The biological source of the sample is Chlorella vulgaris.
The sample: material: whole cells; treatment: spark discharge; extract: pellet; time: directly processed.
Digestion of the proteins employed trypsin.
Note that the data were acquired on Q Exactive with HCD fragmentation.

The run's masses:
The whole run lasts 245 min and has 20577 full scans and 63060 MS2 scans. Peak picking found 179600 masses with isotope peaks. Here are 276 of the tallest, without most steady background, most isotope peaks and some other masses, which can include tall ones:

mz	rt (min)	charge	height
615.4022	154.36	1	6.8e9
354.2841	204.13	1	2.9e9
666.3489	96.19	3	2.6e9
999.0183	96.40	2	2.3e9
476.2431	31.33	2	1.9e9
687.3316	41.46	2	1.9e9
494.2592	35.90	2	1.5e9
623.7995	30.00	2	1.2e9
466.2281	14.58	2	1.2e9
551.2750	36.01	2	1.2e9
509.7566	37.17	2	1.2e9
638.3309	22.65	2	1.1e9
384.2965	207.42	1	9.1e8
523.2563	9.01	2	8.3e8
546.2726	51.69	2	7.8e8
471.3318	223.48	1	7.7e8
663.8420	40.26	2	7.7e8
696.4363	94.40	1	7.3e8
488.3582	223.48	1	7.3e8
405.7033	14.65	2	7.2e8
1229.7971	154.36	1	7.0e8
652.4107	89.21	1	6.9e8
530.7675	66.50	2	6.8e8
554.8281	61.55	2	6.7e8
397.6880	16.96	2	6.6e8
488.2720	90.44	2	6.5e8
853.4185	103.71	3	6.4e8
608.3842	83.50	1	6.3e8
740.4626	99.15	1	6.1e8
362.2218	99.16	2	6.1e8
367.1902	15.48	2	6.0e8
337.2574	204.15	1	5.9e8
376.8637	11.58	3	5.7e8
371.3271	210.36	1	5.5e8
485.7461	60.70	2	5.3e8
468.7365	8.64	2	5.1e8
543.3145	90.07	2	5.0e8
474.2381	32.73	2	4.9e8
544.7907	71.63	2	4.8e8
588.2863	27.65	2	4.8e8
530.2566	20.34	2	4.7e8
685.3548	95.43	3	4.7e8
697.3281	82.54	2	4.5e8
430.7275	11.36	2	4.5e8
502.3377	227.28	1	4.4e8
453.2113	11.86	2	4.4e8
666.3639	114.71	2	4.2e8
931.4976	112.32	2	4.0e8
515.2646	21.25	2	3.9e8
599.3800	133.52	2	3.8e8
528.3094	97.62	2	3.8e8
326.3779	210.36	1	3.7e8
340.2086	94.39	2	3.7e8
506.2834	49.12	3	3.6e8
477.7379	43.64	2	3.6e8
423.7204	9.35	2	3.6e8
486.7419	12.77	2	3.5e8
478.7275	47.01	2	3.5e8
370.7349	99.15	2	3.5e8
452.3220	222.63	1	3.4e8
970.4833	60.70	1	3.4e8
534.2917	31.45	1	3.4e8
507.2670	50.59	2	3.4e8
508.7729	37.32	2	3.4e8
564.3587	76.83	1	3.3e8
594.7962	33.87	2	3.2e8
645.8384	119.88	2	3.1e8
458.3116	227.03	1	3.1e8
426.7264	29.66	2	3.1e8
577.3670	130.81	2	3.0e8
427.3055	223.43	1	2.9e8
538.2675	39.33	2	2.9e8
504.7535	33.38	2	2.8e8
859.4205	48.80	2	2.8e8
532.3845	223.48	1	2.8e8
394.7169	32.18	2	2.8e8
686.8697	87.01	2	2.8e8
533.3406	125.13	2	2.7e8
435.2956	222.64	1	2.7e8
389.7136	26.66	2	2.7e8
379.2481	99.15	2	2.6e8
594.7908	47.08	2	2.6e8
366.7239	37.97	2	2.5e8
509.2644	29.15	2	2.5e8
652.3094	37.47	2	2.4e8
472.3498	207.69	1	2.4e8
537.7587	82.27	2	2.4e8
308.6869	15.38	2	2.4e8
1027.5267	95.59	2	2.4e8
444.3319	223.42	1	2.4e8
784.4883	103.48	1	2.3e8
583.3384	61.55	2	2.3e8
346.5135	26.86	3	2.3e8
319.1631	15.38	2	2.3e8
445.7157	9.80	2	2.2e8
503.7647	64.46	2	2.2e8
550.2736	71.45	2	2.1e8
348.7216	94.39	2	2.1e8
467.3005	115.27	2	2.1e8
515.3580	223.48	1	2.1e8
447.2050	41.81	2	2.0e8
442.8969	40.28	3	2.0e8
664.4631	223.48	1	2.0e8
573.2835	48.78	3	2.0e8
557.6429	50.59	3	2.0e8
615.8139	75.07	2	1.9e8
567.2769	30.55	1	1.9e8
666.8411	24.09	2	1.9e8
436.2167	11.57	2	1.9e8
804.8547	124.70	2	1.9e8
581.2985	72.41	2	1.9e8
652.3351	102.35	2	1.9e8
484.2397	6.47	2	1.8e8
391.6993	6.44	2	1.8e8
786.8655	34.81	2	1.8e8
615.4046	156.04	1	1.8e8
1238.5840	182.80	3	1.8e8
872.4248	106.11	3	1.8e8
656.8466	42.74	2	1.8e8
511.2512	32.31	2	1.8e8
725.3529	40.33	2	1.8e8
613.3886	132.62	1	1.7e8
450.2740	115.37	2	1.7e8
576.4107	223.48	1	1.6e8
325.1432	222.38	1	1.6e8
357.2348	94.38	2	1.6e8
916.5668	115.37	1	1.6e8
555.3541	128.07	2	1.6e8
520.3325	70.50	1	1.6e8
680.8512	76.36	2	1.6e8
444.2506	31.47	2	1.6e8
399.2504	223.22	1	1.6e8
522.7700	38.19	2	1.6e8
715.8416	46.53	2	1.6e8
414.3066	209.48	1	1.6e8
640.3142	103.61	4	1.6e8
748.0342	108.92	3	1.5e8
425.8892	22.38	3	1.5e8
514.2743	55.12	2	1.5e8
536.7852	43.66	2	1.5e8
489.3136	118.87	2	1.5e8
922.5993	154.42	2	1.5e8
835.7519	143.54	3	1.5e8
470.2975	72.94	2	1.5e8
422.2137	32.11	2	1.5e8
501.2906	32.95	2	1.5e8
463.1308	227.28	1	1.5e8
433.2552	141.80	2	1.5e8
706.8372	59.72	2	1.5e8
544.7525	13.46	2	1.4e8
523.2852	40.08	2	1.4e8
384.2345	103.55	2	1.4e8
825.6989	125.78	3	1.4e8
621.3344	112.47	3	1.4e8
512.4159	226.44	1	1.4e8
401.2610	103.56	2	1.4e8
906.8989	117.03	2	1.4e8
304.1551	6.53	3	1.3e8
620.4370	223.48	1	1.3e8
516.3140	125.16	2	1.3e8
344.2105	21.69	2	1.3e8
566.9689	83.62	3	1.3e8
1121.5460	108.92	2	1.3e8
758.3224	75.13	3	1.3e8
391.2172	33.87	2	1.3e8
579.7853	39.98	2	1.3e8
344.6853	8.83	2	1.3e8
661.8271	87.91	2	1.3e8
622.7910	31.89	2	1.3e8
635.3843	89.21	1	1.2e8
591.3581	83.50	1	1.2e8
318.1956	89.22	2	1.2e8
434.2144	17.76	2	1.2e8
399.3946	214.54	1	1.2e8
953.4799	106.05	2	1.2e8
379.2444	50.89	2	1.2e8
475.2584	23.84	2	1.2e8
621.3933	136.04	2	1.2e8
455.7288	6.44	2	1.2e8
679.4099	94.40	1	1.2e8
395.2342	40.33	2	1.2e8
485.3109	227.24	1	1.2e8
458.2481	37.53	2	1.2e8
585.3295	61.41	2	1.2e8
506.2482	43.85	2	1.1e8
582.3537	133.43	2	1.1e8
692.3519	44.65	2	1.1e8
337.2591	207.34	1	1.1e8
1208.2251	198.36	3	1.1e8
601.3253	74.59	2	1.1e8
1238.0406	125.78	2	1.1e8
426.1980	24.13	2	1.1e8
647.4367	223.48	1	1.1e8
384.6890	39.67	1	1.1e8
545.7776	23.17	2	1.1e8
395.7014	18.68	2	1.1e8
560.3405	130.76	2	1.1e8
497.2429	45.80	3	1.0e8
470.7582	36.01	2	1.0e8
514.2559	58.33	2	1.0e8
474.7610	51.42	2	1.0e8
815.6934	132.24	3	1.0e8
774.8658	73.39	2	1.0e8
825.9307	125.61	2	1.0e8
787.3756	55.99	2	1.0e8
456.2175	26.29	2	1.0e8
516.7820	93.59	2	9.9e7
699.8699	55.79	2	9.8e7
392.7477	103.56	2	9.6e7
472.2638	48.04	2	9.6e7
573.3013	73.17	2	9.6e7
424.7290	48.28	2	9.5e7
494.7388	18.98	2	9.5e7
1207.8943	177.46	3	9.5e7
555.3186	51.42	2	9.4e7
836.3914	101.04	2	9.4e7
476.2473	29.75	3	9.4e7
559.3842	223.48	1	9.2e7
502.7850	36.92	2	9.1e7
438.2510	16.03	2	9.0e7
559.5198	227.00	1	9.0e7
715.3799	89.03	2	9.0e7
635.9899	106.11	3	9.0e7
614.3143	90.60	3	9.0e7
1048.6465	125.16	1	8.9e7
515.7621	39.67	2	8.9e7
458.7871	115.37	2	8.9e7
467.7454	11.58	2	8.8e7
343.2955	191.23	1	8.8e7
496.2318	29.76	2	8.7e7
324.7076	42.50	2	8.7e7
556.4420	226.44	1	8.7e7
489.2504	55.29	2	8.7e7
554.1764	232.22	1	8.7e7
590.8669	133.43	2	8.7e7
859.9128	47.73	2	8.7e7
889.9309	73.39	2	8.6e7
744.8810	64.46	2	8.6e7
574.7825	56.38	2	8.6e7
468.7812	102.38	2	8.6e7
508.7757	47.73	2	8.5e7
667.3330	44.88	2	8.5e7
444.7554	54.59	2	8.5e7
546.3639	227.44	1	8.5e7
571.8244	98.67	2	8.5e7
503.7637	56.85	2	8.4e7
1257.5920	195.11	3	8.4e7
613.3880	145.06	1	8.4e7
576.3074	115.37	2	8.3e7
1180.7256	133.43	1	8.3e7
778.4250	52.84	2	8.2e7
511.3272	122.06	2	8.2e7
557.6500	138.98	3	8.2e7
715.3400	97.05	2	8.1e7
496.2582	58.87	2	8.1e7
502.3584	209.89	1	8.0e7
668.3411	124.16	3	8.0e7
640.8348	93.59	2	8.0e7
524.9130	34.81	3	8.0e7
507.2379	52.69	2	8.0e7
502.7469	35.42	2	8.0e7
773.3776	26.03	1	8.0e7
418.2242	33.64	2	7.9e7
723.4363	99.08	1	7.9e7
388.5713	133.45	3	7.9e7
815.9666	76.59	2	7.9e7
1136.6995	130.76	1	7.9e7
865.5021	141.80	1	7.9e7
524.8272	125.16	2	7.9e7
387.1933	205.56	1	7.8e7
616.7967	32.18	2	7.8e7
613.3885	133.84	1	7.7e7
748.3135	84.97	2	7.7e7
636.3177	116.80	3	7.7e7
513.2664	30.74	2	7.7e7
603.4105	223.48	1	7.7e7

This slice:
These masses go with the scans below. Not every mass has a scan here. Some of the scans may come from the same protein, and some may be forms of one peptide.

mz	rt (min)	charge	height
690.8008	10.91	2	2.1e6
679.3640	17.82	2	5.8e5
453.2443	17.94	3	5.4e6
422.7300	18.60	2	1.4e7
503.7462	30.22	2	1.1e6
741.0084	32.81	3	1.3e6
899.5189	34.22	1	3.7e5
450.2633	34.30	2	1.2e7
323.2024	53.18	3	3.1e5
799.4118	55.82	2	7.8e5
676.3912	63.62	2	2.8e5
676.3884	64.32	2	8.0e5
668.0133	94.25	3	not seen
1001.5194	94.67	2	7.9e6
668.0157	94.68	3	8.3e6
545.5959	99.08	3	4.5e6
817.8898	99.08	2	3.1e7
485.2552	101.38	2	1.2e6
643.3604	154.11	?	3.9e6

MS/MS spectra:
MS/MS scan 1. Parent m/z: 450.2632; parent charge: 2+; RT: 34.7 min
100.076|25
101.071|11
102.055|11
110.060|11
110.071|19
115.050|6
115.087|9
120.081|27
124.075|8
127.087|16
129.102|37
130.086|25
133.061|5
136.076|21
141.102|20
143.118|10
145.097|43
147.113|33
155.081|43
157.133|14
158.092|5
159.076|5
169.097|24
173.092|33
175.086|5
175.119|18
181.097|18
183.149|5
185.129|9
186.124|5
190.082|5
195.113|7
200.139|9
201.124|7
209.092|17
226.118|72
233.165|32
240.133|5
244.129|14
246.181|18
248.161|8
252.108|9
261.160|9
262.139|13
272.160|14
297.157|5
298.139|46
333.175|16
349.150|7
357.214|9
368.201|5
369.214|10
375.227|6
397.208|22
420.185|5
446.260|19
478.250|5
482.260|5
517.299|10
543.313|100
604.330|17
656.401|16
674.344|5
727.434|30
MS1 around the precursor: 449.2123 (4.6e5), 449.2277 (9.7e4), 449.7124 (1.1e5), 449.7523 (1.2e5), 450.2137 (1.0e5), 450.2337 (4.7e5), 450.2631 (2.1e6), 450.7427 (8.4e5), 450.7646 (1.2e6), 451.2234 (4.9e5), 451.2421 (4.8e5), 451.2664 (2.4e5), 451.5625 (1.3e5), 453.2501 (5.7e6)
Likeliest peptide: ATALPAEVK 99%
Source protein: 20 kDa chaperonin, chloroplastic (D9Q98_007486, A0A9D4TLB1)
Marked peaks:
- 147.11: y1
- 246.18: y2
- 375.23: y3
- 446.26: y4
- 543.31: y5
- 272.16: y5^2
- 656.40: y6
- 727.43: y7
- 173.09: b2
- 244.13: b3
- 357.21: b4
- 129.10: y1-18
- 130.09: y1-17
- 155.08: b2-18
- 226.12: b3-18
- 145.10: a2
- 141.10: internal-PA-28
- 157.13: internal-AL-28
- 169.10: internal-PA
- 185.13: internal-AL
- 298.14: internal-PAE
- 397.21: internal-PAEV
- 102.06: immonium E

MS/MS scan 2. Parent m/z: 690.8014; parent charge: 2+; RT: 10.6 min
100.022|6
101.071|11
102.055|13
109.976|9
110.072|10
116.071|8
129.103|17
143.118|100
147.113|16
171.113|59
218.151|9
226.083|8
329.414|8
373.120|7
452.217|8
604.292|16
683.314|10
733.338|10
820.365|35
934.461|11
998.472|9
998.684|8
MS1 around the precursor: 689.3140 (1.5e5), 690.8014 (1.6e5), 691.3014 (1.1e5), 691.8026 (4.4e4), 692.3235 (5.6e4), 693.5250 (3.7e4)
Likeliest peptide: AVENM(+15.99)SEEEQAK 99%
Source protein: PB1 domain-containing protein (D9Q98_002253, A0A9D4Z032)
Marked peaks:
- 147.11: y1
- 218.15: y2
- 604.29: y5
- 733.34: y6
- 820.37: y7
- 171.11: b2
- 129.10: y1-18
- 143.12: a2
- 101.07: immonium Q
- 102.06: immonium E

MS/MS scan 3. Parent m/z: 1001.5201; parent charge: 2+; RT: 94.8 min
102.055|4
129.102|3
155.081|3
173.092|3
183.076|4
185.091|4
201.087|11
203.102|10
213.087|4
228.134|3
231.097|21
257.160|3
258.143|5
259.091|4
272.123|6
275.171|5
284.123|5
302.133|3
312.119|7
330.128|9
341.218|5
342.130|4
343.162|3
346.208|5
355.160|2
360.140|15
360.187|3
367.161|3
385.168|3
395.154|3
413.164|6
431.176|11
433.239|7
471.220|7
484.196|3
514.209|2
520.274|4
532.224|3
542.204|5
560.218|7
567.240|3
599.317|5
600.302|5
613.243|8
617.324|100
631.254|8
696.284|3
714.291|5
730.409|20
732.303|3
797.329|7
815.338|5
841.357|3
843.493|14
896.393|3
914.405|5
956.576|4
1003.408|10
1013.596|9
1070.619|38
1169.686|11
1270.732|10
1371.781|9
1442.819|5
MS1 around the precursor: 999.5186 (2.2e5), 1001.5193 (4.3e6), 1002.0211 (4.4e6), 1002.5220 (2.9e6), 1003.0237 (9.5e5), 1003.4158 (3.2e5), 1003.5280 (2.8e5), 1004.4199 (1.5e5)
Likeliest peptide: TEEAEATTVGGILLPSSAQK 99%
Source protein: 20 kDa chaperonin, chloroplastic (D9Q98_007486, A0A9D4TLB1)
Marked peaks:
- 275.17: y2
- 346.21: y3
- 433.24: y4
- 520.27: y5
- 617.32: y6
- 730.41: y7
- 843.49: y8
- 956.58: y9
- 1013.60: y10
- 1070.62: y11
- 1169.69: y12
- 1270.73: y13
- 1371.78: y14
- 1442.82: y15
- 231.10: b2
- 360.14: b3
- 431.18: b4
- 560.22: b5
- 631.25: b6
- 732.30: b7
- 129.10: y1-18
- 257.16: y2-18
- 258.14: y2-17
- 599.32: y6-18
- 600.30: y6-17
- 213.09: b2-18
- 342.13: b3-18
- 413.16: b4-18
- 542.20: b5-18
- 613.24: b6-18
- 714.29: b7-18
- 815.34: b8-18
- 914.41: b9-18
- 203.10: a2
- 532.22: a5
- 155.08: internal-AT-18
- 173.09: internal-AT
- 183.08: internal-EA-18
- 185.09: internal-PS
- 201.09: internal-EA
- 228.13: internal-GGI
- 259.09: internal-EE
- 272.12: internal-AEA
- 284.12: internal-EAT-18
- 302.13: internal-EAT
- 312.12: internal-EEA-18
- 330.13: internal-EEA
- 341.22: internal-GGIL
- 343.16: internal-PSSA
- 471.22: internal-PSSAQ
- 102.06: immonium E

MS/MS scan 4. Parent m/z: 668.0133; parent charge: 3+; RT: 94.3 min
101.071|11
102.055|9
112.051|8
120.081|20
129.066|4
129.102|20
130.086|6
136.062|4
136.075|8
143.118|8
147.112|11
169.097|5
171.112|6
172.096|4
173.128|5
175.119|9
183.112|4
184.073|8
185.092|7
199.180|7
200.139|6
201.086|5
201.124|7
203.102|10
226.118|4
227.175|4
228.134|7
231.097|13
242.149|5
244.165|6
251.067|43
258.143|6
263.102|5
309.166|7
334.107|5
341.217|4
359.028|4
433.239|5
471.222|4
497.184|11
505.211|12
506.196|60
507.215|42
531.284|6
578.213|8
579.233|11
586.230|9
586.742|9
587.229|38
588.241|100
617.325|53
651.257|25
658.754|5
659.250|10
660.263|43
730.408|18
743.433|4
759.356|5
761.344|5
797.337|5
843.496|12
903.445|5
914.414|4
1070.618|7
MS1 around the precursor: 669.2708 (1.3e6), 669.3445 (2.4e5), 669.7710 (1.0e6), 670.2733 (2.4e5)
Same neutral mass as scan 3, at another charge. Recurring here: scan 3's b2, y4, y6, y7, y8 and y11.
Likeliest peptide: TEEAEATTVGGILLPSSAQK 90%
Source protein: 20 kDa chaperonin, chloroplastic (D9Q98_007486, A0A9D4TLB1)
Marked peaks:
- 147.11: y1
- 433.24: y4
- 617.33: y6
- 309.17: y6^2
- 730.41: y7
- 843.50: y8
- 1070.62: y11
- 231.10: b2
- 129.10: y1-18
- 130.09: y1-17
- 258.14: y2-17
- 914.41: b9-18
- 203.10: a2
- 101.07: immonium Q
- 102.06: immonium E

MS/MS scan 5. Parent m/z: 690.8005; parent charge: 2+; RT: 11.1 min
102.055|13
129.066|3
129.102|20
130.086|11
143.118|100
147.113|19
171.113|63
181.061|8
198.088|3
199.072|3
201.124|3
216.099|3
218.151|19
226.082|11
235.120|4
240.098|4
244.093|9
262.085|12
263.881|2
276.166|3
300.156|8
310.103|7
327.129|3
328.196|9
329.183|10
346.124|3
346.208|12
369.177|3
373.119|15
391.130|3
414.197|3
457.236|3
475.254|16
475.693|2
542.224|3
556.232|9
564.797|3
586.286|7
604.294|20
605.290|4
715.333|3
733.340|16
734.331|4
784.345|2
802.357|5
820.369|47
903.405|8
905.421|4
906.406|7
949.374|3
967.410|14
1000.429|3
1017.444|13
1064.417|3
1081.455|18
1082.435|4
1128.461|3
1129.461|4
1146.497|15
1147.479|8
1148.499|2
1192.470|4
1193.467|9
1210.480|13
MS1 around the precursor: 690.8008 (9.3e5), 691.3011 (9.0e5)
The same precursor as scan 2. Shared peaks include scan 2's b2, y1, y2, y5, y6 and y7.
Likeliest peptide: AVENM(+15.99)SEEEQAK 99%
Source protein: PB1 domain-containing protein (D9Q98_002253, A0A9D4Z032)
Marked peaks:
- 147.11: y1
- 218.15: y2
- 346.21: y3
- 475.25: y4
- 604.29: y5
- 733.34: y6
- 820.37: y7
- 967.41: y8
- 1081.46: y9
- 1210.48: y10
- 171.11: b2
- 300.16: b3
- 414.20: b4
- 129.10: y1-18
- 130.09: y1-17
- 201.12: y2-17
- 328.20: y3-18
- 329.18: y3-17
- 457.24: y4-18
- 586.29: y5-18
- 715.33: y6-18
- 802.36: y7-18
- 903.41: y8-64
- 475.69: y8-17^2
- 1017.44: y9-64
- 1064.42: y9-17
- 1146.50: y10-64
- 1192.47: y10-18
- 1193.47: y10-17
- 143.12: a2
- 216.10: internal-EN-28
- 226.08: internal-EN-18
- 244.09: internal-EN
- 262.09: internal-NM(+15.99)
- 346.12: internal-SEE
- 373.12: internal-ENM(+15.99)-18
- 391.13: internal-ENM(+15.99)
- 102.06: immonium E

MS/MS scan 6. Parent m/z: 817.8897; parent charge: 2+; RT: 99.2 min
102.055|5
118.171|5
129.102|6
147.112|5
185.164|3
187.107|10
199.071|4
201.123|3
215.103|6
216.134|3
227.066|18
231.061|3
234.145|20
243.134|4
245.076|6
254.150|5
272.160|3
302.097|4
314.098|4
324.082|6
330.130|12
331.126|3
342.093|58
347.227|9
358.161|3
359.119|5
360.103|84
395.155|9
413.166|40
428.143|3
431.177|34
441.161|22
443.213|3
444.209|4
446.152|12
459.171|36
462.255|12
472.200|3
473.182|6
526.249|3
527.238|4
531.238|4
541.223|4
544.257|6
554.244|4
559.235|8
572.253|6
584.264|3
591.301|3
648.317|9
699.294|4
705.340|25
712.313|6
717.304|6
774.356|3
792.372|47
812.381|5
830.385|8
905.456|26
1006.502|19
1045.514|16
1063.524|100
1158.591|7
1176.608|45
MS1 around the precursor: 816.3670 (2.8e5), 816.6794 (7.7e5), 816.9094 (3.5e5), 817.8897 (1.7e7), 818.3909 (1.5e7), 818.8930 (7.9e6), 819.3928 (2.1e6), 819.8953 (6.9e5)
Likeliest peptide: EDDVIGTLSGGEDISK 99%
Source protein: 20 kDa chaperonin, chloroplastic (D9Q98_007486, A0A9D4TLB1)
Marked peaks:
- 147.11: y1
- 234.15: y2
- 347.23: y3
- 462.26: y4
- 591.30: y5
- 648.32: y6
- 705.34: y7
- 792.37: y8
- 905.46: y9
- 1006.50: y10
- 1063.52: y11
- 1176.61: y12
- 245.08: b2
- 360.10: b3
- 459.17: b4
- 572.25: b5
- 129.10: y1-18
- 216.13: y2-18
- 774.36: y8-18
- 1045.51: y11-18
- 1158.59: y12-18
- 227.07: b2-18
- 342.09: b3-18
- 441.16: b4-18
- 554.24: b5-18
- 712.31: b7-18
- 102.06: a1
- 431.18: a4
- 544.26: a5
- 187.11: internal-DV-28
- 201.12: internal-LS
- 215.10: internal-DV
- 231.06: internal-DD
- 254.15: internal-IGT-18
- 272.16: internal-IGT
- 302.10: internal-GED
- 330.13: internal-DDV
- 331.13: internal-SGGE
- 358.16: internal-EDI
- 359.12: internal-GGED
- 443.21: internal-DDVI

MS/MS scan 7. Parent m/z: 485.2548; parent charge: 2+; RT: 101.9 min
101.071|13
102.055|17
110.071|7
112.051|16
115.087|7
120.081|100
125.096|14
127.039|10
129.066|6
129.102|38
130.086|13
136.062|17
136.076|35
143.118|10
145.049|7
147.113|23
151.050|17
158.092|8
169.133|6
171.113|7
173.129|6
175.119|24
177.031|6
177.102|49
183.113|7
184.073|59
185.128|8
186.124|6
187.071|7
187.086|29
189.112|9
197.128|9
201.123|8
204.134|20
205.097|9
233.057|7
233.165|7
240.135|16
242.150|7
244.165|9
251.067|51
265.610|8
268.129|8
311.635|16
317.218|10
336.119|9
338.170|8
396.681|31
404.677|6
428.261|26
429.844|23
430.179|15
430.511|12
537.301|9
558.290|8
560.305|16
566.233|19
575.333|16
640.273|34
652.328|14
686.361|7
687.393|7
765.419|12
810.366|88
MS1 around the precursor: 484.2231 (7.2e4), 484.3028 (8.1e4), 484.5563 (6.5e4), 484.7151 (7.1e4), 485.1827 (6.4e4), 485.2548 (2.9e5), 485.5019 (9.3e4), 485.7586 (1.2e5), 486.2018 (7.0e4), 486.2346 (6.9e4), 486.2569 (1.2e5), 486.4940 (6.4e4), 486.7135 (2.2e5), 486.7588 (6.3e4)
Likeliest peptide: GFLDGYLGK 99%
Source protein: PB1 domain-containing protein (D9Q98_002253, A0A9D4Z032)
Marked peaks:
- 147.11: y1
- 204.13: y2
- 317.22: y3
- 537.30: y5
- 652.33: y6
- 765.42: y7
- 205.10: b2
- 129.10: y1-18
- 130.09: y1-17
- 186.12: y2-18
- 187.09: b2-18
- 177.10: a2
- 336.12: internal-DGY
- 120.08: immonium F
- 136.08: immonium Y

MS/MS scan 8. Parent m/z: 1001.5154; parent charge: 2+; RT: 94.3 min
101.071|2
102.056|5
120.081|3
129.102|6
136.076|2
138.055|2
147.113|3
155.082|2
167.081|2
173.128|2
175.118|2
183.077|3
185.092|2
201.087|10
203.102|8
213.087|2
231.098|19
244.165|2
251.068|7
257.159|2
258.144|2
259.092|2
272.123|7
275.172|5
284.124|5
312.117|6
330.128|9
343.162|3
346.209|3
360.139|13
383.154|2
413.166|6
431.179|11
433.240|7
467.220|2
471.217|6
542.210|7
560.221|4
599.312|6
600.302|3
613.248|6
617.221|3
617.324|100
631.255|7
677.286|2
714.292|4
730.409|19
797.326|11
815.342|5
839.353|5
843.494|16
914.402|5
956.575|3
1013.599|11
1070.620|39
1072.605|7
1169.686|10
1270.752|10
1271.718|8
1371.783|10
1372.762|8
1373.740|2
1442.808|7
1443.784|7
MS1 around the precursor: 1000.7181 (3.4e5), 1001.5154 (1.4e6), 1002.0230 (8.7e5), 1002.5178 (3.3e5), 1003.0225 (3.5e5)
The same neutral mass as scan 4, in a different charge state and at about the same time. Recurring here: that scan's b2, y1, y4, y6, y7, y8 and y11.
Likeliest peptide: TEEAEATTVGGILLPSSAQK 99%
Source protein: 20 kDa chaperonin, chloroplastic (D9Q98_007486, A0A9D4TLB1)
Marked peaks:
- 147.11: y1
- 275.17: y2
- 346.21: y3
- 433.24: y4
- 617.32: y6
- 730.41: y7
- 843.49: y8
- 956.58: y9
- 1013.60: y10
- 1070.62: y11
- 1169.69: y12
- 1270.75: y13
- 1371.78: y14
- 1442.81: y15
- 231.10: b2
- 360.14: b3
- 431.18: b4
- 560.22: b5
- 631.26: b6
- 129.10: y1-18
- 257.16: y2-18
- 258.14: y2-17
- 599.31: y6-18
- 600.30: y6-17
- 213.09: b2-18
- 413.17: b4-18
- 542.21: b5-18
- 613.25: b6-18
- 714.29: b7-18
- 815.34: b8-18
- 914.40: b9-18
- 203.10: a2
- 167.08: internal-PS-18
- 183.08: internal-EA-18
- 185.09: internal-PS
- 201.09: internal-EA
- 259.09: internal-EE
- 272.12: internal-AEA
- 312.12: internal-EEA-18
- 330.13: internal-EEA
- 343.16: internal-PSSA
- 471.22: internal-PSSAQ
- 101.07: immonium Q
- 102.06: immonium E

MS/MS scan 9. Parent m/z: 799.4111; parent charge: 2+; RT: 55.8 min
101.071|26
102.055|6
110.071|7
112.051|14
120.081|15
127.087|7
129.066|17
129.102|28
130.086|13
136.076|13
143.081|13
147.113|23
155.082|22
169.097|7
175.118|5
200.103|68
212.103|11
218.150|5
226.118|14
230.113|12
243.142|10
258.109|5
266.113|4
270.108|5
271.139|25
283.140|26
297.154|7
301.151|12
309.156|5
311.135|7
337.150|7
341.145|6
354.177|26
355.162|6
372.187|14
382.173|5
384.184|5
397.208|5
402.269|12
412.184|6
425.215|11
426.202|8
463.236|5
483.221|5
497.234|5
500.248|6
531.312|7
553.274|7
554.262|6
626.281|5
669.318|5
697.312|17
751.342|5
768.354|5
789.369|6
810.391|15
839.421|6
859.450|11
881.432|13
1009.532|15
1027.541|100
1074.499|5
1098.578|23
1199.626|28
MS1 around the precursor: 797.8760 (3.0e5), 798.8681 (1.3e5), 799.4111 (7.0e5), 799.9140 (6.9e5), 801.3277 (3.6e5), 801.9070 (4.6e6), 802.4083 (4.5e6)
Likeliest peptide: GAAAQTAPAGEAAEALAK 99%
Source protein: PB1 domain-containing protein (D9Q98_002253, A0A9D4Z032)
Marked peaks:
- 147.11: y1
- 218.15: y2
- 402.27: y4
- 531.31: y5
- 859.45: y9
- 1027.54: y11
- 1098.58: y12
- 1199.63: y13
- 129.07: b2
- 200.10: b3
- 271.14: b4
- 500.25: b6
- 129.10: y1-18
- 130.09: y1-17
- 1009.53: y11-18
- 382.17: b5-17
- 483.22: b6-17
- 553.27: b7-18
- 554.26: b7-17
- 101.07: a2
- 143.08: internal-AA
- 169.10: internal-AP
- 212.10: internal-QT-18
- 226.12: internal-PAG
- 230.11: internal-QT
- 258.11: internal-AGE
- 283.14: internal-AQT-18
- 297.15: internal-APAG
- 301.15: internal-AQT
- 355.16: internal-PAGE
- 372.19: internal-AAQT
- 426.20: internal-PAGEA
- 497.23: internal-PAGEAA
- 102.06: immonium E

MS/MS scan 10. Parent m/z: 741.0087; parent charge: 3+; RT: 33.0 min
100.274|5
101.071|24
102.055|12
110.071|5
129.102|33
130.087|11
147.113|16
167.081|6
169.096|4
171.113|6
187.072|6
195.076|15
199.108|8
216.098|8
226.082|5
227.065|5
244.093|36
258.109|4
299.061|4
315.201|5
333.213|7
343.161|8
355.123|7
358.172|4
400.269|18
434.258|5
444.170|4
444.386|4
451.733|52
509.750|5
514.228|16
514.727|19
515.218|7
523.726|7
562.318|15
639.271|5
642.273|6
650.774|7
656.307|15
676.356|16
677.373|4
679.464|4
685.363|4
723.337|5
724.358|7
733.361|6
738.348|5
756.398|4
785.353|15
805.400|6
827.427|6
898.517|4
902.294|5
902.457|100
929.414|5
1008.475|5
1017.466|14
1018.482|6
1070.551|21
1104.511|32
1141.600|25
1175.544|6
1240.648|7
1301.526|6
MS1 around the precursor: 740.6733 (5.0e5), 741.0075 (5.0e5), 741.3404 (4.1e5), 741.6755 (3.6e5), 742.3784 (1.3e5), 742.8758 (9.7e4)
Likeliest peptide: QM(+15.99)KPTAEQDASDPENQTSVK isolated at M+1 90%
Source protein: PB1 domain-containing protein (D9Q98_002253, A0A9D4Z032)
Marked peaks:
- 147.11: y1
- 333.21: y3
- 434.26: y4
- 562.32: y5
- 676.36: y6
- 805.40: y7
- 902.46: y8
- 451.73: y8^2
- 1017.47: y9
- 1104.51: y10
- 1175.54: y11
- 129.10: y1-18
- 130.09: y1-17
- 315.20: y3-18
- 656.31: b6-17
- 785.35: b7-17
- 514.23: b9-18^2
- 514.73: b9-17^2
- 1301.53: b12-17
- 650.77: b12-18^2
- 101.07: a1
- 171.11: internal-PT-28
- 187.07: internal-DA
- 199.11: internal-PT
- 216.10: internal-QD-28
- 244.09: internal-QD
- 258.11: internal-EQ
- 444.17: internal-AEQD
- 642.27: internal-PTAEQD
- 102.06: immonium E

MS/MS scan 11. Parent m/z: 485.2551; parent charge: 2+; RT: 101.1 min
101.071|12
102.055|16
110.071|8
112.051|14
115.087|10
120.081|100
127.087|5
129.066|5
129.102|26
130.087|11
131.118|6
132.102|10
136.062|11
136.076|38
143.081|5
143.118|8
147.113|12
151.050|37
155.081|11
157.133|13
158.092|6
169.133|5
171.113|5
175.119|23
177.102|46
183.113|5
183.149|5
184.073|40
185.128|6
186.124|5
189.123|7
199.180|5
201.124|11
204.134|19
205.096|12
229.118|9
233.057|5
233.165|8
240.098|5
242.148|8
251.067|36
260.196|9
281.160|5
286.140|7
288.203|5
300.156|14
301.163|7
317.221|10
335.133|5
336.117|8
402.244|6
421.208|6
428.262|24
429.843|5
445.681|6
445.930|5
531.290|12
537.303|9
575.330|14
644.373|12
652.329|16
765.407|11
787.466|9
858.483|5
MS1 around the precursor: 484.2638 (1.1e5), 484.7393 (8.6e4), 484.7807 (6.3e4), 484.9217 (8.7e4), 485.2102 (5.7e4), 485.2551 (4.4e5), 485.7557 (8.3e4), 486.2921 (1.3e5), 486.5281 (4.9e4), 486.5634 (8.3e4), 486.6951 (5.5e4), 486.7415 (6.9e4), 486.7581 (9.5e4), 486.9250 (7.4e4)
Same precursor as scan 7. Recurring here: scan 7's b2, y1, y2, y3, y5, y6 and y7.
Likeliest peptide: GFLDGYLGK 99%
Source protein: PB1 domain-containing protein (D9Q98_002253, A0A9D4Z032)
Marked peaks:
- 147.11: y1
- 204.13: y2
- 317.22: y3
- 537.30: y5
- 652.33: y6
- 765.41: y7
- 205.10: b2
- 129.10: y1-18
- 130.09: y1-17
- 186.12: y2-18
- 177.10: a2
- 286.14: internal-LDG
- 336.12: internal-DGY
- 120.08: immonium F
- 136.08: immonium Y

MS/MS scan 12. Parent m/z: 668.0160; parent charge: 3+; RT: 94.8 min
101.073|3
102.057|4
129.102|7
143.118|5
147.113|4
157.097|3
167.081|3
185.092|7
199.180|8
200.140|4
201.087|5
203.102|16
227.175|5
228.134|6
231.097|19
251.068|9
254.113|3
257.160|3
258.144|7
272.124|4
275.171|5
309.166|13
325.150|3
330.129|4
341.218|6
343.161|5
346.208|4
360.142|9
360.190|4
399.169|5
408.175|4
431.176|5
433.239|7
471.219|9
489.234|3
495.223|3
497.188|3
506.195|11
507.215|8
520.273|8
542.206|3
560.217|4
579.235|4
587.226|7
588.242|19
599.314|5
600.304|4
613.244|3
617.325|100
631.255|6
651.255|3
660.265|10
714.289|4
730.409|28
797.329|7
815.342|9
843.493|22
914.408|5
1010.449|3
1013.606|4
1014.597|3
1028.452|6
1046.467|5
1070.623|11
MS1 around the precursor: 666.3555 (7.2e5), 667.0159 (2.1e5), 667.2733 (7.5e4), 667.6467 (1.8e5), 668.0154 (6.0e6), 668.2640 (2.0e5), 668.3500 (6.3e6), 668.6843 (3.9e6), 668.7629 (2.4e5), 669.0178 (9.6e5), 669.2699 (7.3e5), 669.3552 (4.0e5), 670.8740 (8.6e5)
Same neutral mass as scan 3, at another charge and at about the same time. Recurring here: that scan's y3, y4, y5, y6, y7, y8, y10 and y11.
Likeliest peptide: TEEAEATTVGGILLPSSAQK 99%
Source protein: 20 kDa chaperonin, chloroplastic (D9Q98_007486, A0A9D4TLB1)
Marked peaks:
- 147.11: y1
- 275.17: y2
- 346.21: y3
- 433.24: y4
- 520.27: y5
- 617.33: y6
- 309.17: y6^2
- 730.41: y7
- 843.49: y8
- 1013.61: y10
- 1070.62: y11
- 231.10: b2
- 360.14: b3
- 431.18: b4
- 560.22: b5
- 631.26: b6
- 1046.47: b11
- 129.10: y1-18
- 257.16: y2-18
- 258.14: y2-17
- 599.31: y6-18
- 600.30: y6-17
- 542.21: b5-18
- 613.24: b6-18
- 714.29: b7-18
- 815.34: b8-18
- 914.41: b9-18
- 1028.45: b11-18
- 203.10: a2
- 157.10: internal-VG
- 167.08: internal-PS-18
- 185.09: internal-PS
- 199.18: internal-IL-28
- 201.09: internal-EA
- 227.18: internal-IL
- 228.13: internal-GGI
- 254.11: internal-AEA-18
- 272.12: internal-AEA
- 330.13: internal-EEA
- 341.22: internal-GGIL
- 343.16: internal-PSSA
- 471.22: internal-PSSAQ

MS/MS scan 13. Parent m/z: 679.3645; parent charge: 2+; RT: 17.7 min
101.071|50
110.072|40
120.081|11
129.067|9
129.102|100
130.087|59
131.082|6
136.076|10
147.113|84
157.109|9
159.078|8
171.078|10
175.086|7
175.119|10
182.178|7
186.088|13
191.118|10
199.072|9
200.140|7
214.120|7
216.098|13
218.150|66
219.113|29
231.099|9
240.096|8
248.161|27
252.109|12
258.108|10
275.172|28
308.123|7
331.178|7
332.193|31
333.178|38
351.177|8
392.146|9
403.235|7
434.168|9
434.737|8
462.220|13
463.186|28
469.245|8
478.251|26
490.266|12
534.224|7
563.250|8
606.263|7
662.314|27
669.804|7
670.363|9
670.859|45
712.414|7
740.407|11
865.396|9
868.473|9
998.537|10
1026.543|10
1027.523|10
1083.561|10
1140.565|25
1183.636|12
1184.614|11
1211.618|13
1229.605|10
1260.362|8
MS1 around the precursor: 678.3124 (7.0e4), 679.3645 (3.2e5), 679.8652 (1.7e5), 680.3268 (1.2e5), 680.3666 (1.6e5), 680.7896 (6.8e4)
Likeliest peptide: RPTQGTVQSAGGAK 99%
Source protein: 20 kDa chaperonin, chloroplastic (D9Q98_007486, A0A9D4TLB1)
Marked peaks:
- 147.11: y1
- 218.15: y2
- 275.17: y3
- 332.19: y4
- 403.24: y5
- 490.27: y6
- 740.41: b7
- 868.47: b8
- 434.74: b8^2
- 478.25: b9^2
- 1026.54: b10
- 1083.56: b11
- 1140.57: b12
- 1211.62: b13
- 129.10: y1-18
- 130.09: y1-17
- 200.14: y2-18
- 1184.61: y13-17
- 469.25: b9-18^2
- 712.41: a7
- 998.54: a10
- 670.36: prec-18^2
- 670.86: prec-17^2
- 129.07: internal-AG
- 131.08: internal-GT-28
- 159.08: internal-GT
- 186.09: internal-QG
- 216.10: internal-QS
- 101.07: immonium Q

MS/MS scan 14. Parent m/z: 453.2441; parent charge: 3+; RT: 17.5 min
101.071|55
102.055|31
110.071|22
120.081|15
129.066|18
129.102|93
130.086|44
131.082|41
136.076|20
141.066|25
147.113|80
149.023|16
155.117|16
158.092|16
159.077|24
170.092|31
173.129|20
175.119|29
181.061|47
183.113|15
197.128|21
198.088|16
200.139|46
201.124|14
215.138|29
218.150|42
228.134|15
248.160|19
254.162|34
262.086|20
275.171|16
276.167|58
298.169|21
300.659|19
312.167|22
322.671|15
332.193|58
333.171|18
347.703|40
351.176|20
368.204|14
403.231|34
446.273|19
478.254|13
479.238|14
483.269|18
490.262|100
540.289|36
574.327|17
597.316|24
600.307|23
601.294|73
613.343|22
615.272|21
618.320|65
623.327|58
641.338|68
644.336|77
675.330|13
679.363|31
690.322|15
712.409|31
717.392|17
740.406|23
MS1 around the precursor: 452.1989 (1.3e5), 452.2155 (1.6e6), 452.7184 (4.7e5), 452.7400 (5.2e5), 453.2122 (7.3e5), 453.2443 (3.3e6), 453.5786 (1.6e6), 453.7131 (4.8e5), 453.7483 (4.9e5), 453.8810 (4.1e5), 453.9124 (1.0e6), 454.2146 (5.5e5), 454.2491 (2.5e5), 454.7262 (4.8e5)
Same neutral mass as scan 13, at another charge and at about the same time. The peaks in common include that scan's b7, b9^2, y1, y2, y3, y4, y5 and y6.
Likeliest peptide: RPTQGTVQSAGGAK 99%
Source protein: 20 kDa chaperonin, chloroplastic (D9Q98_007486, A0A9D4TLB1)
Marked peaks:
- 147.11: y1
- 218.15: y2
- 275.17: y3
- 332.19: y4
- 403.23: y5
- 490.26: y6
- 618.32: y7
- 717.39: y8
- 254.16: b2
- 483.27: b4
- 540.29: b5
- 641.34: b6
- 740.41: b7
- 478.25: b9^2
- 129.10: y1-18
- 130.09: y1-17
- 200.14: y2-18
- 201.12: y2-17
- 600.31: y7-18
- 601.29: y7-17
- 300.66: y7-18^2
- 623.33: b6-18
- 312.17: b6-18^2
- 613.34: a6
- 712.41: a7
- 679.36: prec^2
- 129.07: internal-AG
- 131.08: internal-GT-28
- 141.07: internal-GT-18
- 159.08: internal-GT
- 228.13: internal-VQ
- 101.07: immonium Q

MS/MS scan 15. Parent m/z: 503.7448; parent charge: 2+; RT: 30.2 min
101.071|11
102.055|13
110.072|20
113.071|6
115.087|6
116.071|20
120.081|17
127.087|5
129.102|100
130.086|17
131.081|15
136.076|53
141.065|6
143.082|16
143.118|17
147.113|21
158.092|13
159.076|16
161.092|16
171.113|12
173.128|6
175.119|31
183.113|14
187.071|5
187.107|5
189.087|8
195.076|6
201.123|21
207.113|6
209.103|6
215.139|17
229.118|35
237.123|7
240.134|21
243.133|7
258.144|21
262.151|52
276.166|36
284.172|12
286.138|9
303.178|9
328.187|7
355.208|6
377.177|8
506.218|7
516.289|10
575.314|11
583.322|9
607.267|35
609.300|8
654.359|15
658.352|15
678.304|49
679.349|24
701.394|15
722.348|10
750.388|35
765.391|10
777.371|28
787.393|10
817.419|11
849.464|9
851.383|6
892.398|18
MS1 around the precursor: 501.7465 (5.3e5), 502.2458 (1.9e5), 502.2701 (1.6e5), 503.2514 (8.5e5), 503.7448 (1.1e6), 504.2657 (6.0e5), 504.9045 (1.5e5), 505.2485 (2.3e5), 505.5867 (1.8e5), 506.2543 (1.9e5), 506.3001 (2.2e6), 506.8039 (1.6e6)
Likeliest peptide: LDVATEDSR isolated at M+1 99%
Source protein: PB1 domain-containing protein (D9Q98_002253, A0A9D4Z032)
Marked peaks:
- 175.12: y1
- 262.15: y2
- 377.18: y3
- 506.22: y4
- 607.27: y5
- 678.30: y6
- 777.37: y7
- 892.40: y8
- 229.12: b2
- 328.19: b3
- 158.09: y1-17
- 201.12: a2
- 286.14: internal-DVA
- 102.06: immonium E

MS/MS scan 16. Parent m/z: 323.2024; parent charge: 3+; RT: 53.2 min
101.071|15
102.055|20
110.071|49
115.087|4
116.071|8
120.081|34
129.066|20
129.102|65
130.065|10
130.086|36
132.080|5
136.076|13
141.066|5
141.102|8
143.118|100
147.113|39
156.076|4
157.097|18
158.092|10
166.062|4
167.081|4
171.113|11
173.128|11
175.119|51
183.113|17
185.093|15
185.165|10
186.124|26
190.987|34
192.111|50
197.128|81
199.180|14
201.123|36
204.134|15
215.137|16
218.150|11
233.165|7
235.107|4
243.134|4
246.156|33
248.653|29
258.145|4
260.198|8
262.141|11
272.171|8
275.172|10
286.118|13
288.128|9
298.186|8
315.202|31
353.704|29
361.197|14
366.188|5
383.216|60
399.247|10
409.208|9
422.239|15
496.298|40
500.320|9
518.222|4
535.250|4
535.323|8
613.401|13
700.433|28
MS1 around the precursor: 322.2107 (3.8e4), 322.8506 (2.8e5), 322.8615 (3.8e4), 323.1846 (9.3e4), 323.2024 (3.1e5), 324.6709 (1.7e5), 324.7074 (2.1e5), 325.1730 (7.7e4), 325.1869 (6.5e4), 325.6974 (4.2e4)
Likeliest peptide: GLPSLGKPAK 99%
Source protein: PB1 domain-containing protein (D9Q98_002253, A0A9D4Z032)
Marked peaks:
- 147.11: y1
- 218.15: y2
- 315.20: y3
- 500.32: y5
- 613.40: y6
- 700.43: y7
- 399.25: y8^2
- 171.11: b2
- 129.10: y1-18
- 130.09: y1-17
- 201.12: y2-17
- 143.12: a2
- 258.15: internal-SLG

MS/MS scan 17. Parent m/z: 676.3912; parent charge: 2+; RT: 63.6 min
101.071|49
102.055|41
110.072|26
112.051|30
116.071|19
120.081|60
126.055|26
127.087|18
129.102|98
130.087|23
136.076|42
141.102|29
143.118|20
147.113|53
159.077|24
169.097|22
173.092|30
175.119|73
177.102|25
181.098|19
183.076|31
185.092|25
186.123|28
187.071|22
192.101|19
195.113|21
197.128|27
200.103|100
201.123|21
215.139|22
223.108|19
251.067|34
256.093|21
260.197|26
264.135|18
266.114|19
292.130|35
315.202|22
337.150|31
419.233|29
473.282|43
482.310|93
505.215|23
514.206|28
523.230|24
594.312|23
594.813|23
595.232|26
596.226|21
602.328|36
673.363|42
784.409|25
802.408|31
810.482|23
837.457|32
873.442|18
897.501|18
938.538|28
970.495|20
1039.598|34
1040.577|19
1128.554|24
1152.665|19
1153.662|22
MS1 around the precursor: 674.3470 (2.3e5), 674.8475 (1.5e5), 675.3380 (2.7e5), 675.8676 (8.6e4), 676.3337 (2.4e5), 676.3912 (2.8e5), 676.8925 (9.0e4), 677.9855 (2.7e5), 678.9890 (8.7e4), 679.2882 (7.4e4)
Likeliest peptide: AQLTQQSLPPIR 99%
Source protein: PB1 domain-containing protein (D9Q98_002253, A0A9D4Z032)
Marked peaks:
- 175.12: y1
- 482.31: y4
- 810.48: y7
- 938.54: y8
- 1039.60: y9
- 1152.67: y10
- 200.10: b2
- 183.08: b2-17
- 101.07: immonium Q
- 1153.66: y10 M+1

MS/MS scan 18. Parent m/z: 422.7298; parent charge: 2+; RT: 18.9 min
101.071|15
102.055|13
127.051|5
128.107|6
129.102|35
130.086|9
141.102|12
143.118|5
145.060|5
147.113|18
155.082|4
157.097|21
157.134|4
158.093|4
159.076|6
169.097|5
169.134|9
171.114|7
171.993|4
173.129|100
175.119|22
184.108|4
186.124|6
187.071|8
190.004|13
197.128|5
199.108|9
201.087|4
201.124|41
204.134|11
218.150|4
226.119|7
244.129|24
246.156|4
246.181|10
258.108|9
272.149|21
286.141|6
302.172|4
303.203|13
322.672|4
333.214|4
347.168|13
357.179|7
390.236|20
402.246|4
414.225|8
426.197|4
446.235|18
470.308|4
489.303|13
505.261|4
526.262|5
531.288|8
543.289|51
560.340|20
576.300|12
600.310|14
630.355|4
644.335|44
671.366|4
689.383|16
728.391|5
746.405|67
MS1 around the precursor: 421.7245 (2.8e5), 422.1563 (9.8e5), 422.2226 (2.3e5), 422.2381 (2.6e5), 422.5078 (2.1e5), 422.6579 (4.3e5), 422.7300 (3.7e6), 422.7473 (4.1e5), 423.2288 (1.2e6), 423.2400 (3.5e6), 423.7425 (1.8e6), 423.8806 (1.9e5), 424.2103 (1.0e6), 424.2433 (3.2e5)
Likeliest peptide: TVTPVGDR 98%
Source protein: 20 kDa chaperonin, chloroplastic (D9Q98_007486, A0A9D4TLB1)
Marked peaks:
- 175.12: y1
- 347.17: y3
- 446.24: y4
- 543.29: y5
- 272.15: y5^2
- 644.34: y6
- 322.67: y6^2
- 201.12: b2
- 302.17: b3
- 158.09: y1-17
- 526.26: y5-17
- 173.13: a2
Probably co-isolated: VGEAVGSVK (2+, m/z 423.24): y1 147.11, b2 157.10, y2 246.18, b3 286.14, y3 333.21, b4 357.18, y4 390.24, y5 489.30, y6 560.34, y7 689.38, y8 746.41

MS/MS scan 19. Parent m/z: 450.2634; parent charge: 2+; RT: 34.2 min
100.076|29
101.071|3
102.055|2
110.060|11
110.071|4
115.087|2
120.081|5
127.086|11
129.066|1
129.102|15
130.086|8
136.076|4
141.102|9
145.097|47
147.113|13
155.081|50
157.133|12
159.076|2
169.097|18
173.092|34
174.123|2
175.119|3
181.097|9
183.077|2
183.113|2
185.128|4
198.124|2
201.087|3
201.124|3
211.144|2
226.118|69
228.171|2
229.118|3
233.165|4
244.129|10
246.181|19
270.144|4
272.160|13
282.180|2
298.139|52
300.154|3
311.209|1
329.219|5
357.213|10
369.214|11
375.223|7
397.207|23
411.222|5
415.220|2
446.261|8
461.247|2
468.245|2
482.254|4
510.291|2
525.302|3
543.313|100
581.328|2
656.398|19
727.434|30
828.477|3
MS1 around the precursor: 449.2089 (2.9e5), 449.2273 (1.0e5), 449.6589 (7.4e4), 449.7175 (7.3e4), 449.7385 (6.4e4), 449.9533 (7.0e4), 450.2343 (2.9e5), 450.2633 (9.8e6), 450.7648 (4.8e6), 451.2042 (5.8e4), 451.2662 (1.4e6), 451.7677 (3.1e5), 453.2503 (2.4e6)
Same precursor as scan 1. The peaks in common include that scan's y1, y2, y3, y4, y5, y5^2, y6 and y7.
Likeliest peptide: ATALPAEVK 99%
Source protein: 20 kDa chaperonin, chloroplastic (D9Q98_007486, A0A9D4TLB1)
Marked peaks:
- 147.11: y1
- 246.18: y2
- 375.22: y3
- 446.26: y4
- 543.31: y5
- 272.16: y5^2
- 656.40: y6
- 727.43: y7
- 828.48: y8
- 173.09: b2
- 244.13: b3
- 357.21: b4
- 525.30: b6
- 129.10: y1-18
- 130.09: y1-17
- 228.17: y2-18
- 155.08: b2-18
- 226.12: b3-18
- 145.10: a2
- 329.22: a4
- 141.10: internal-PA-28
- 157.13: internal-AL-28
- 169.10: internal-PA
- 183.08: internal-AE-18
- 185.13: internal-AL
- 201.09: internal-AE
- 201.12: internal-EV-28
- 211.14: internal-LP
- 229.12: internal-EV
- 282.18: internal-ALP
- 298.14: internal-PAE
- 300.15: internal-AEV
- 397.21: internal-PAEV
- 411.22: internal-LPAE
- 102.06: immonium E

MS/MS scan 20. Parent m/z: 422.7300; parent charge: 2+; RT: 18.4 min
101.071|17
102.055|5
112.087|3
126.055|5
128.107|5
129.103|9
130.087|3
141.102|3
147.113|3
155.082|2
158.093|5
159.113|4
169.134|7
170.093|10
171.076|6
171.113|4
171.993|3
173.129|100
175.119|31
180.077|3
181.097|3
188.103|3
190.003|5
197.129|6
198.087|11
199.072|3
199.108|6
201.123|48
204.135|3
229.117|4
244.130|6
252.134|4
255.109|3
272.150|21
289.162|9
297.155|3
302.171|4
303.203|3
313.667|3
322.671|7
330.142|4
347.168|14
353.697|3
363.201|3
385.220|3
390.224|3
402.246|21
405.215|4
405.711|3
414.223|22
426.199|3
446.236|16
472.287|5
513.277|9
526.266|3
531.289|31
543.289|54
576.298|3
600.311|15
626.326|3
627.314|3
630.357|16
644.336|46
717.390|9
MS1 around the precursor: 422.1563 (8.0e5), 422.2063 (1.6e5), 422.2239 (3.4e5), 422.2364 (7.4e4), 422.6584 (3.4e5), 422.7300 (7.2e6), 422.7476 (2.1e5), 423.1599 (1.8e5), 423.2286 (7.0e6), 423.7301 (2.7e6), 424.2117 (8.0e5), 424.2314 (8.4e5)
The same precursor as scan 18. The peaks in common include scan 18's b3, y1, y3, y4, y5, y5^2, y6 and y6^2.
Likeliest peptide: TVTPVGDR 98%
Source protein: 20 kDa chaperonin, chloroplastic (D9Q98_007486, A0A9D4TLB1)
Marked peaks:
- 175.12: y1
- 347.17: y3
- 446.24: y4
- 543.29: y5
- 272.15: y5^2
- 644.34: y6
- 322.67: y6^2
- 201.12: b2
- 302.17: b3
- 158.09: y1-17
- 330.14: y3-17
- 526.27: y5-17
- 626.33: y6-18
- 627.31: y6-17
- 313.67: y6-18^2
- 363.20: y7-18^2
- 173.13: a2
- 169.13: internal-PV-28
- 171.11: internal-TP-28
- 181.10: internal-TP-18
- 197.13: internal-PV
- 199.11: internal-TP
- 112.09: immonium R-17
Probably co-isolated: QSVELNR (2+, m/z 423.23): y2 289.16, y3 402.25, y4 531.29, y5 630.36, y6 717.39

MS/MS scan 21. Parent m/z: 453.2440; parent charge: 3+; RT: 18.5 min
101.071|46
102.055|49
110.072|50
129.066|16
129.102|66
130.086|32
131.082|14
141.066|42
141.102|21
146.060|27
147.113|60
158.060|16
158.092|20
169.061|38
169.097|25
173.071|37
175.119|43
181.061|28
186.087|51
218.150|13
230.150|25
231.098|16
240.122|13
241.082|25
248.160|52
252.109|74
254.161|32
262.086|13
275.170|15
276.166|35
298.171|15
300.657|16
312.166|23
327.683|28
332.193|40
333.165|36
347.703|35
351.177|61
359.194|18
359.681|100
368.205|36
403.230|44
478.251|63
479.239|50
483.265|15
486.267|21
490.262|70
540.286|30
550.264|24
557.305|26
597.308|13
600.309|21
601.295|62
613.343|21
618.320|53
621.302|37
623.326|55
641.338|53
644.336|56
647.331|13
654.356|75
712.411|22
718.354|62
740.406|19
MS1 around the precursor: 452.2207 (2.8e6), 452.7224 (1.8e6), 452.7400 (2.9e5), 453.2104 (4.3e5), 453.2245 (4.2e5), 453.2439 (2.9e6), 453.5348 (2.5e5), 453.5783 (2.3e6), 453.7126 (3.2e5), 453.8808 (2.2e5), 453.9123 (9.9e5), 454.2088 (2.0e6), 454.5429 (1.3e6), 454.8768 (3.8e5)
Same precursor as scan 14. The peaks in common include that scan's b9^2, y1, y2, y3, y4, y5, y6 and y7.
Likeliest peptide: RPTQGTVQSAGGAK 99%
Source protein: 20 kDa chaperonin, chloroplastic (D9Q98_007486, A0A9D4TLB1)
Marked peaks:
- 147.11: y1
- 218.15: y2
- 275.17: y3
- 332.19: y4
- 403.23: y5
- 490.26: y6
- 618.32: y7
- 359.19: y8^2
- 254.16: b2
- 483.27: b4
- 540.29: b5
- 641.34: b6
- 740.41: b7
- 478.25: b9^2
- 129.10: y1-18
- 130.09: y1-17
- 600.31: y7-18
- 601.30: y7-17
- 300.66: y7-18^2
- 623.33: b6-18
- 312.17: b6-18^2
- 597.31: b13-18^2
- 613.34: a6
- 712.41: a7
- 186.09: internal-AGG
- 101.07: immonium Q

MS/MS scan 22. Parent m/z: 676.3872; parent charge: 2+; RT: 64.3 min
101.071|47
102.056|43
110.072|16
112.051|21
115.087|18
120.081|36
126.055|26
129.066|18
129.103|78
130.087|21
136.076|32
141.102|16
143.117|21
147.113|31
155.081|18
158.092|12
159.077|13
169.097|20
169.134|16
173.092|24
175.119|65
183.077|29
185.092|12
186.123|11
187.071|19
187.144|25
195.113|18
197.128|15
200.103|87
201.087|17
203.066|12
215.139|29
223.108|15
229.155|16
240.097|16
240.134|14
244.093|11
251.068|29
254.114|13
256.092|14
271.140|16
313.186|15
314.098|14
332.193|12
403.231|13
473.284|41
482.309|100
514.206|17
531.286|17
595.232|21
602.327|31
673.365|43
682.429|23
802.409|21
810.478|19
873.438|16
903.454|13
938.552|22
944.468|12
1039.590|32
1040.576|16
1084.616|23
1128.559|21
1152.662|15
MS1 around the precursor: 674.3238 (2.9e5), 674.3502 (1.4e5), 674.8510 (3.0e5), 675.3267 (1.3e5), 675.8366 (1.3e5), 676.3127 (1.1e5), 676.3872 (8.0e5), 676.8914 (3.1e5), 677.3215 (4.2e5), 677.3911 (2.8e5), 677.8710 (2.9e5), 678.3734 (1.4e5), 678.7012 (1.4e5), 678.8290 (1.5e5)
Same precursor as scan 17. The peaks in common include scan 17's b2, y1, y4, y7, y8, y9 and y10.
Likeliest peptide: AQLTQQSLPPIR 99%
Source protein: PB1 domain-containing protein (D9Q98_002253, A0A9D4Z032)
Marked peaks:
- 175.12: y1
- 482.31: y4
- 682.43: y6
- 810.48: y7
- 938.55: y8
- 1039.59: y9
- 1152.66: y10
- 200.10: b2
- 313.19: b3
- 158.09: y1-17
- 183.08: b2-17
- 101.07: immonium Q

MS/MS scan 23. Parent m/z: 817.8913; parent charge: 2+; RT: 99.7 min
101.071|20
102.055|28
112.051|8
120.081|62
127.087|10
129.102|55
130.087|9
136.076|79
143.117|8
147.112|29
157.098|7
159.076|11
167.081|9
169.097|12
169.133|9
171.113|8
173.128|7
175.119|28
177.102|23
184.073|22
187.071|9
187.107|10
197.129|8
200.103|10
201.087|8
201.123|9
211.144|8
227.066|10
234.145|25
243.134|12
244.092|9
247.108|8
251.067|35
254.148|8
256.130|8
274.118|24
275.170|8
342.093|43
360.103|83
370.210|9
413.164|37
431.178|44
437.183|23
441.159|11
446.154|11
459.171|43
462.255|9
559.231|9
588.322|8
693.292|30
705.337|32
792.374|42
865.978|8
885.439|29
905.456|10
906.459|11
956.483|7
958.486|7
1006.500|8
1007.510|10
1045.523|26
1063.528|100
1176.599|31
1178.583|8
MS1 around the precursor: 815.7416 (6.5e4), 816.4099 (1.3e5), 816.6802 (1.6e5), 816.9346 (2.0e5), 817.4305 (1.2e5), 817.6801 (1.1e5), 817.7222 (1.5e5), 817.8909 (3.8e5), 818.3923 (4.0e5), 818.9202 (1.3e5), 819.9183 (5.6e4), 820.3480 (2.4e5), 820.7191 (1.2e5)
The same precursor as scan 6. The peaks in common include that scan's y2, y4, y7, y8, y9, y10, y11 and y12.
Likeliest peptide: EDDVIGTLSGGEDISK 99%
Source protein: 20 kDa chaperonin, chloroplastic (D9Q98_007486, A0A9D4TLB1)
Marked peaks:
- 147.11: y1
- 234.15: y2
- 462.26: y4
- 705.34: y7
- 792.37: y8
- 905.46: y9
- 1006.50: y10
- 1063.53: y11
- 1176.60: y12
- 360.10: b3
- 459.17: b4
- 129.10: y1-18
- 130.09: y1-17
- 1045.52: y11-18
- 227.07: b2-18
- 342.09: b3-18
- 441.16: b4-18
- 102.06: a1
- 431.18: a4
- 143.12: internal-IG-28
- 159.08: internal-GT
- 171.11: internal-IG
- 173.13: internal-LS-28
- 187.07: internal-GE
- 201.12: internal-LS
- 244.09: internal-GGE
- 906.46: y9 M+1
- 1007.51: y10 M+1

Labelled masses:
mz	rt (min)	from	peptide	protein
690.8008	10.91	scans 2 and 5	AVENM(+15.99)SEEEQAK	PB1 domain-containing protein (A0A9D4Z032)
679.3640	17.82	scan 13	RPTQGTVQSAGGAK	20 kDa chaperonin, chloroplastic (A0A9D4TLB1)
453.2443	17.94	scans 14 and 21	RPTQGTVQSAGGAK	20 kDa chaperonin, chloroplastic (A0A9D4TLB1)
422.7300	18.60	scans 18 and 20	TVTPVGDR	20 kDa chaperonin, chloroplastic (A0A9D4TLB1)
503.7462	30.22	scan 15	LDVATEDSR isolated at M+1	PB1 domain-containing protein (A0A9D4Z032)
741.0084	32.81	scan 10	QM(+15.99)KPTAEQDASDPENQTSVK isolated at M+1	PB1 domain-containing protein (A0A9D4Z032)
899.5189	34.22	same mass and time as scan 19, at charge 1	ATALPAEVK	20 kDa chaperonin, chloroplastic (A0A9D4TLB1)
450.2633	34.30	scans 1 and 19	ATALPAEVK	20 kDa chaperonin, chloroplastic (A0A9D4TLB1)
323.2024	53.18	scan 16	GLPSLGKPAK	PB1 domain-containing protein (A0A9D4Z032)
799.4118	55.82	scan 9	GAAAQTAPAGEAAEALAK	PB1 domain-containing protein (A0A9D4Z032)
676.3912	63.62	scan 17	AQLTQQSLPPIR	PB1 domain-containing protein (A0A9D4Z032)
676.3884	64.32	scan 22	AQLTQQSLPPIR	PB1 domain-containing protein (A0A9D4Z032)
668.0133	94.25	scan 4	TEEAEATTVGGILLPSSAQK	20 kDa chaperonin, chloroplastic (A0A9D4TLB1)
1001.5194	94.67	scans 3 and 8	TEEAEATTVGGILLPSSAQK	20 kDa chaperonin, chloroplastic (A0A9D4TLB1)
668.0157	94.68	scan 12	TEEAEATTVGGILLPSSAQK	20 kDa chaperonin, chloroplastic (A0A9D4TLB1)
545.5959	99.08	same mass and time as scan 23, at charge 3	EDDVIGTLSGGEDISK	20 kDa chaperonin, chloroplastic (A0A9D4TLB1)
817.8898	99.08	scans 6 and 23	EDDVIGTLSGGEDISK	20 kDa chaperonin, chloroplastic (A0A9D4TLB1)
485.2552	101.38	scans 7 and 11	GFLDGYLGK	PB1 domain-containing protein (A0A9D4Z032)
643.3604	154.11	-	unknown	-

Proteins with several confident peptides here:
- Scans 1, 3, 4, 6, 8, 12, 13, 14, 18, 19, 20, 21 and 23: 5 peptides of 20 kDa chaperonin, chloroplastic (D9Q98_007486, A0A9D4TLB1). These scans cover residues 30-46, 51-84 and 114-129 of its 225 residues.
- Scans 2, 5, 7, 9, 10, 11, 15, 16, 17 and 22: 7 peptides of PB1 domain-containing protein (D9Q98_002253, A0A9D4Z032). These scans cover residues 4-21, 120-128, 250-261, 434-442, 514-525, 529-548 and 638-647 of its 654 residues.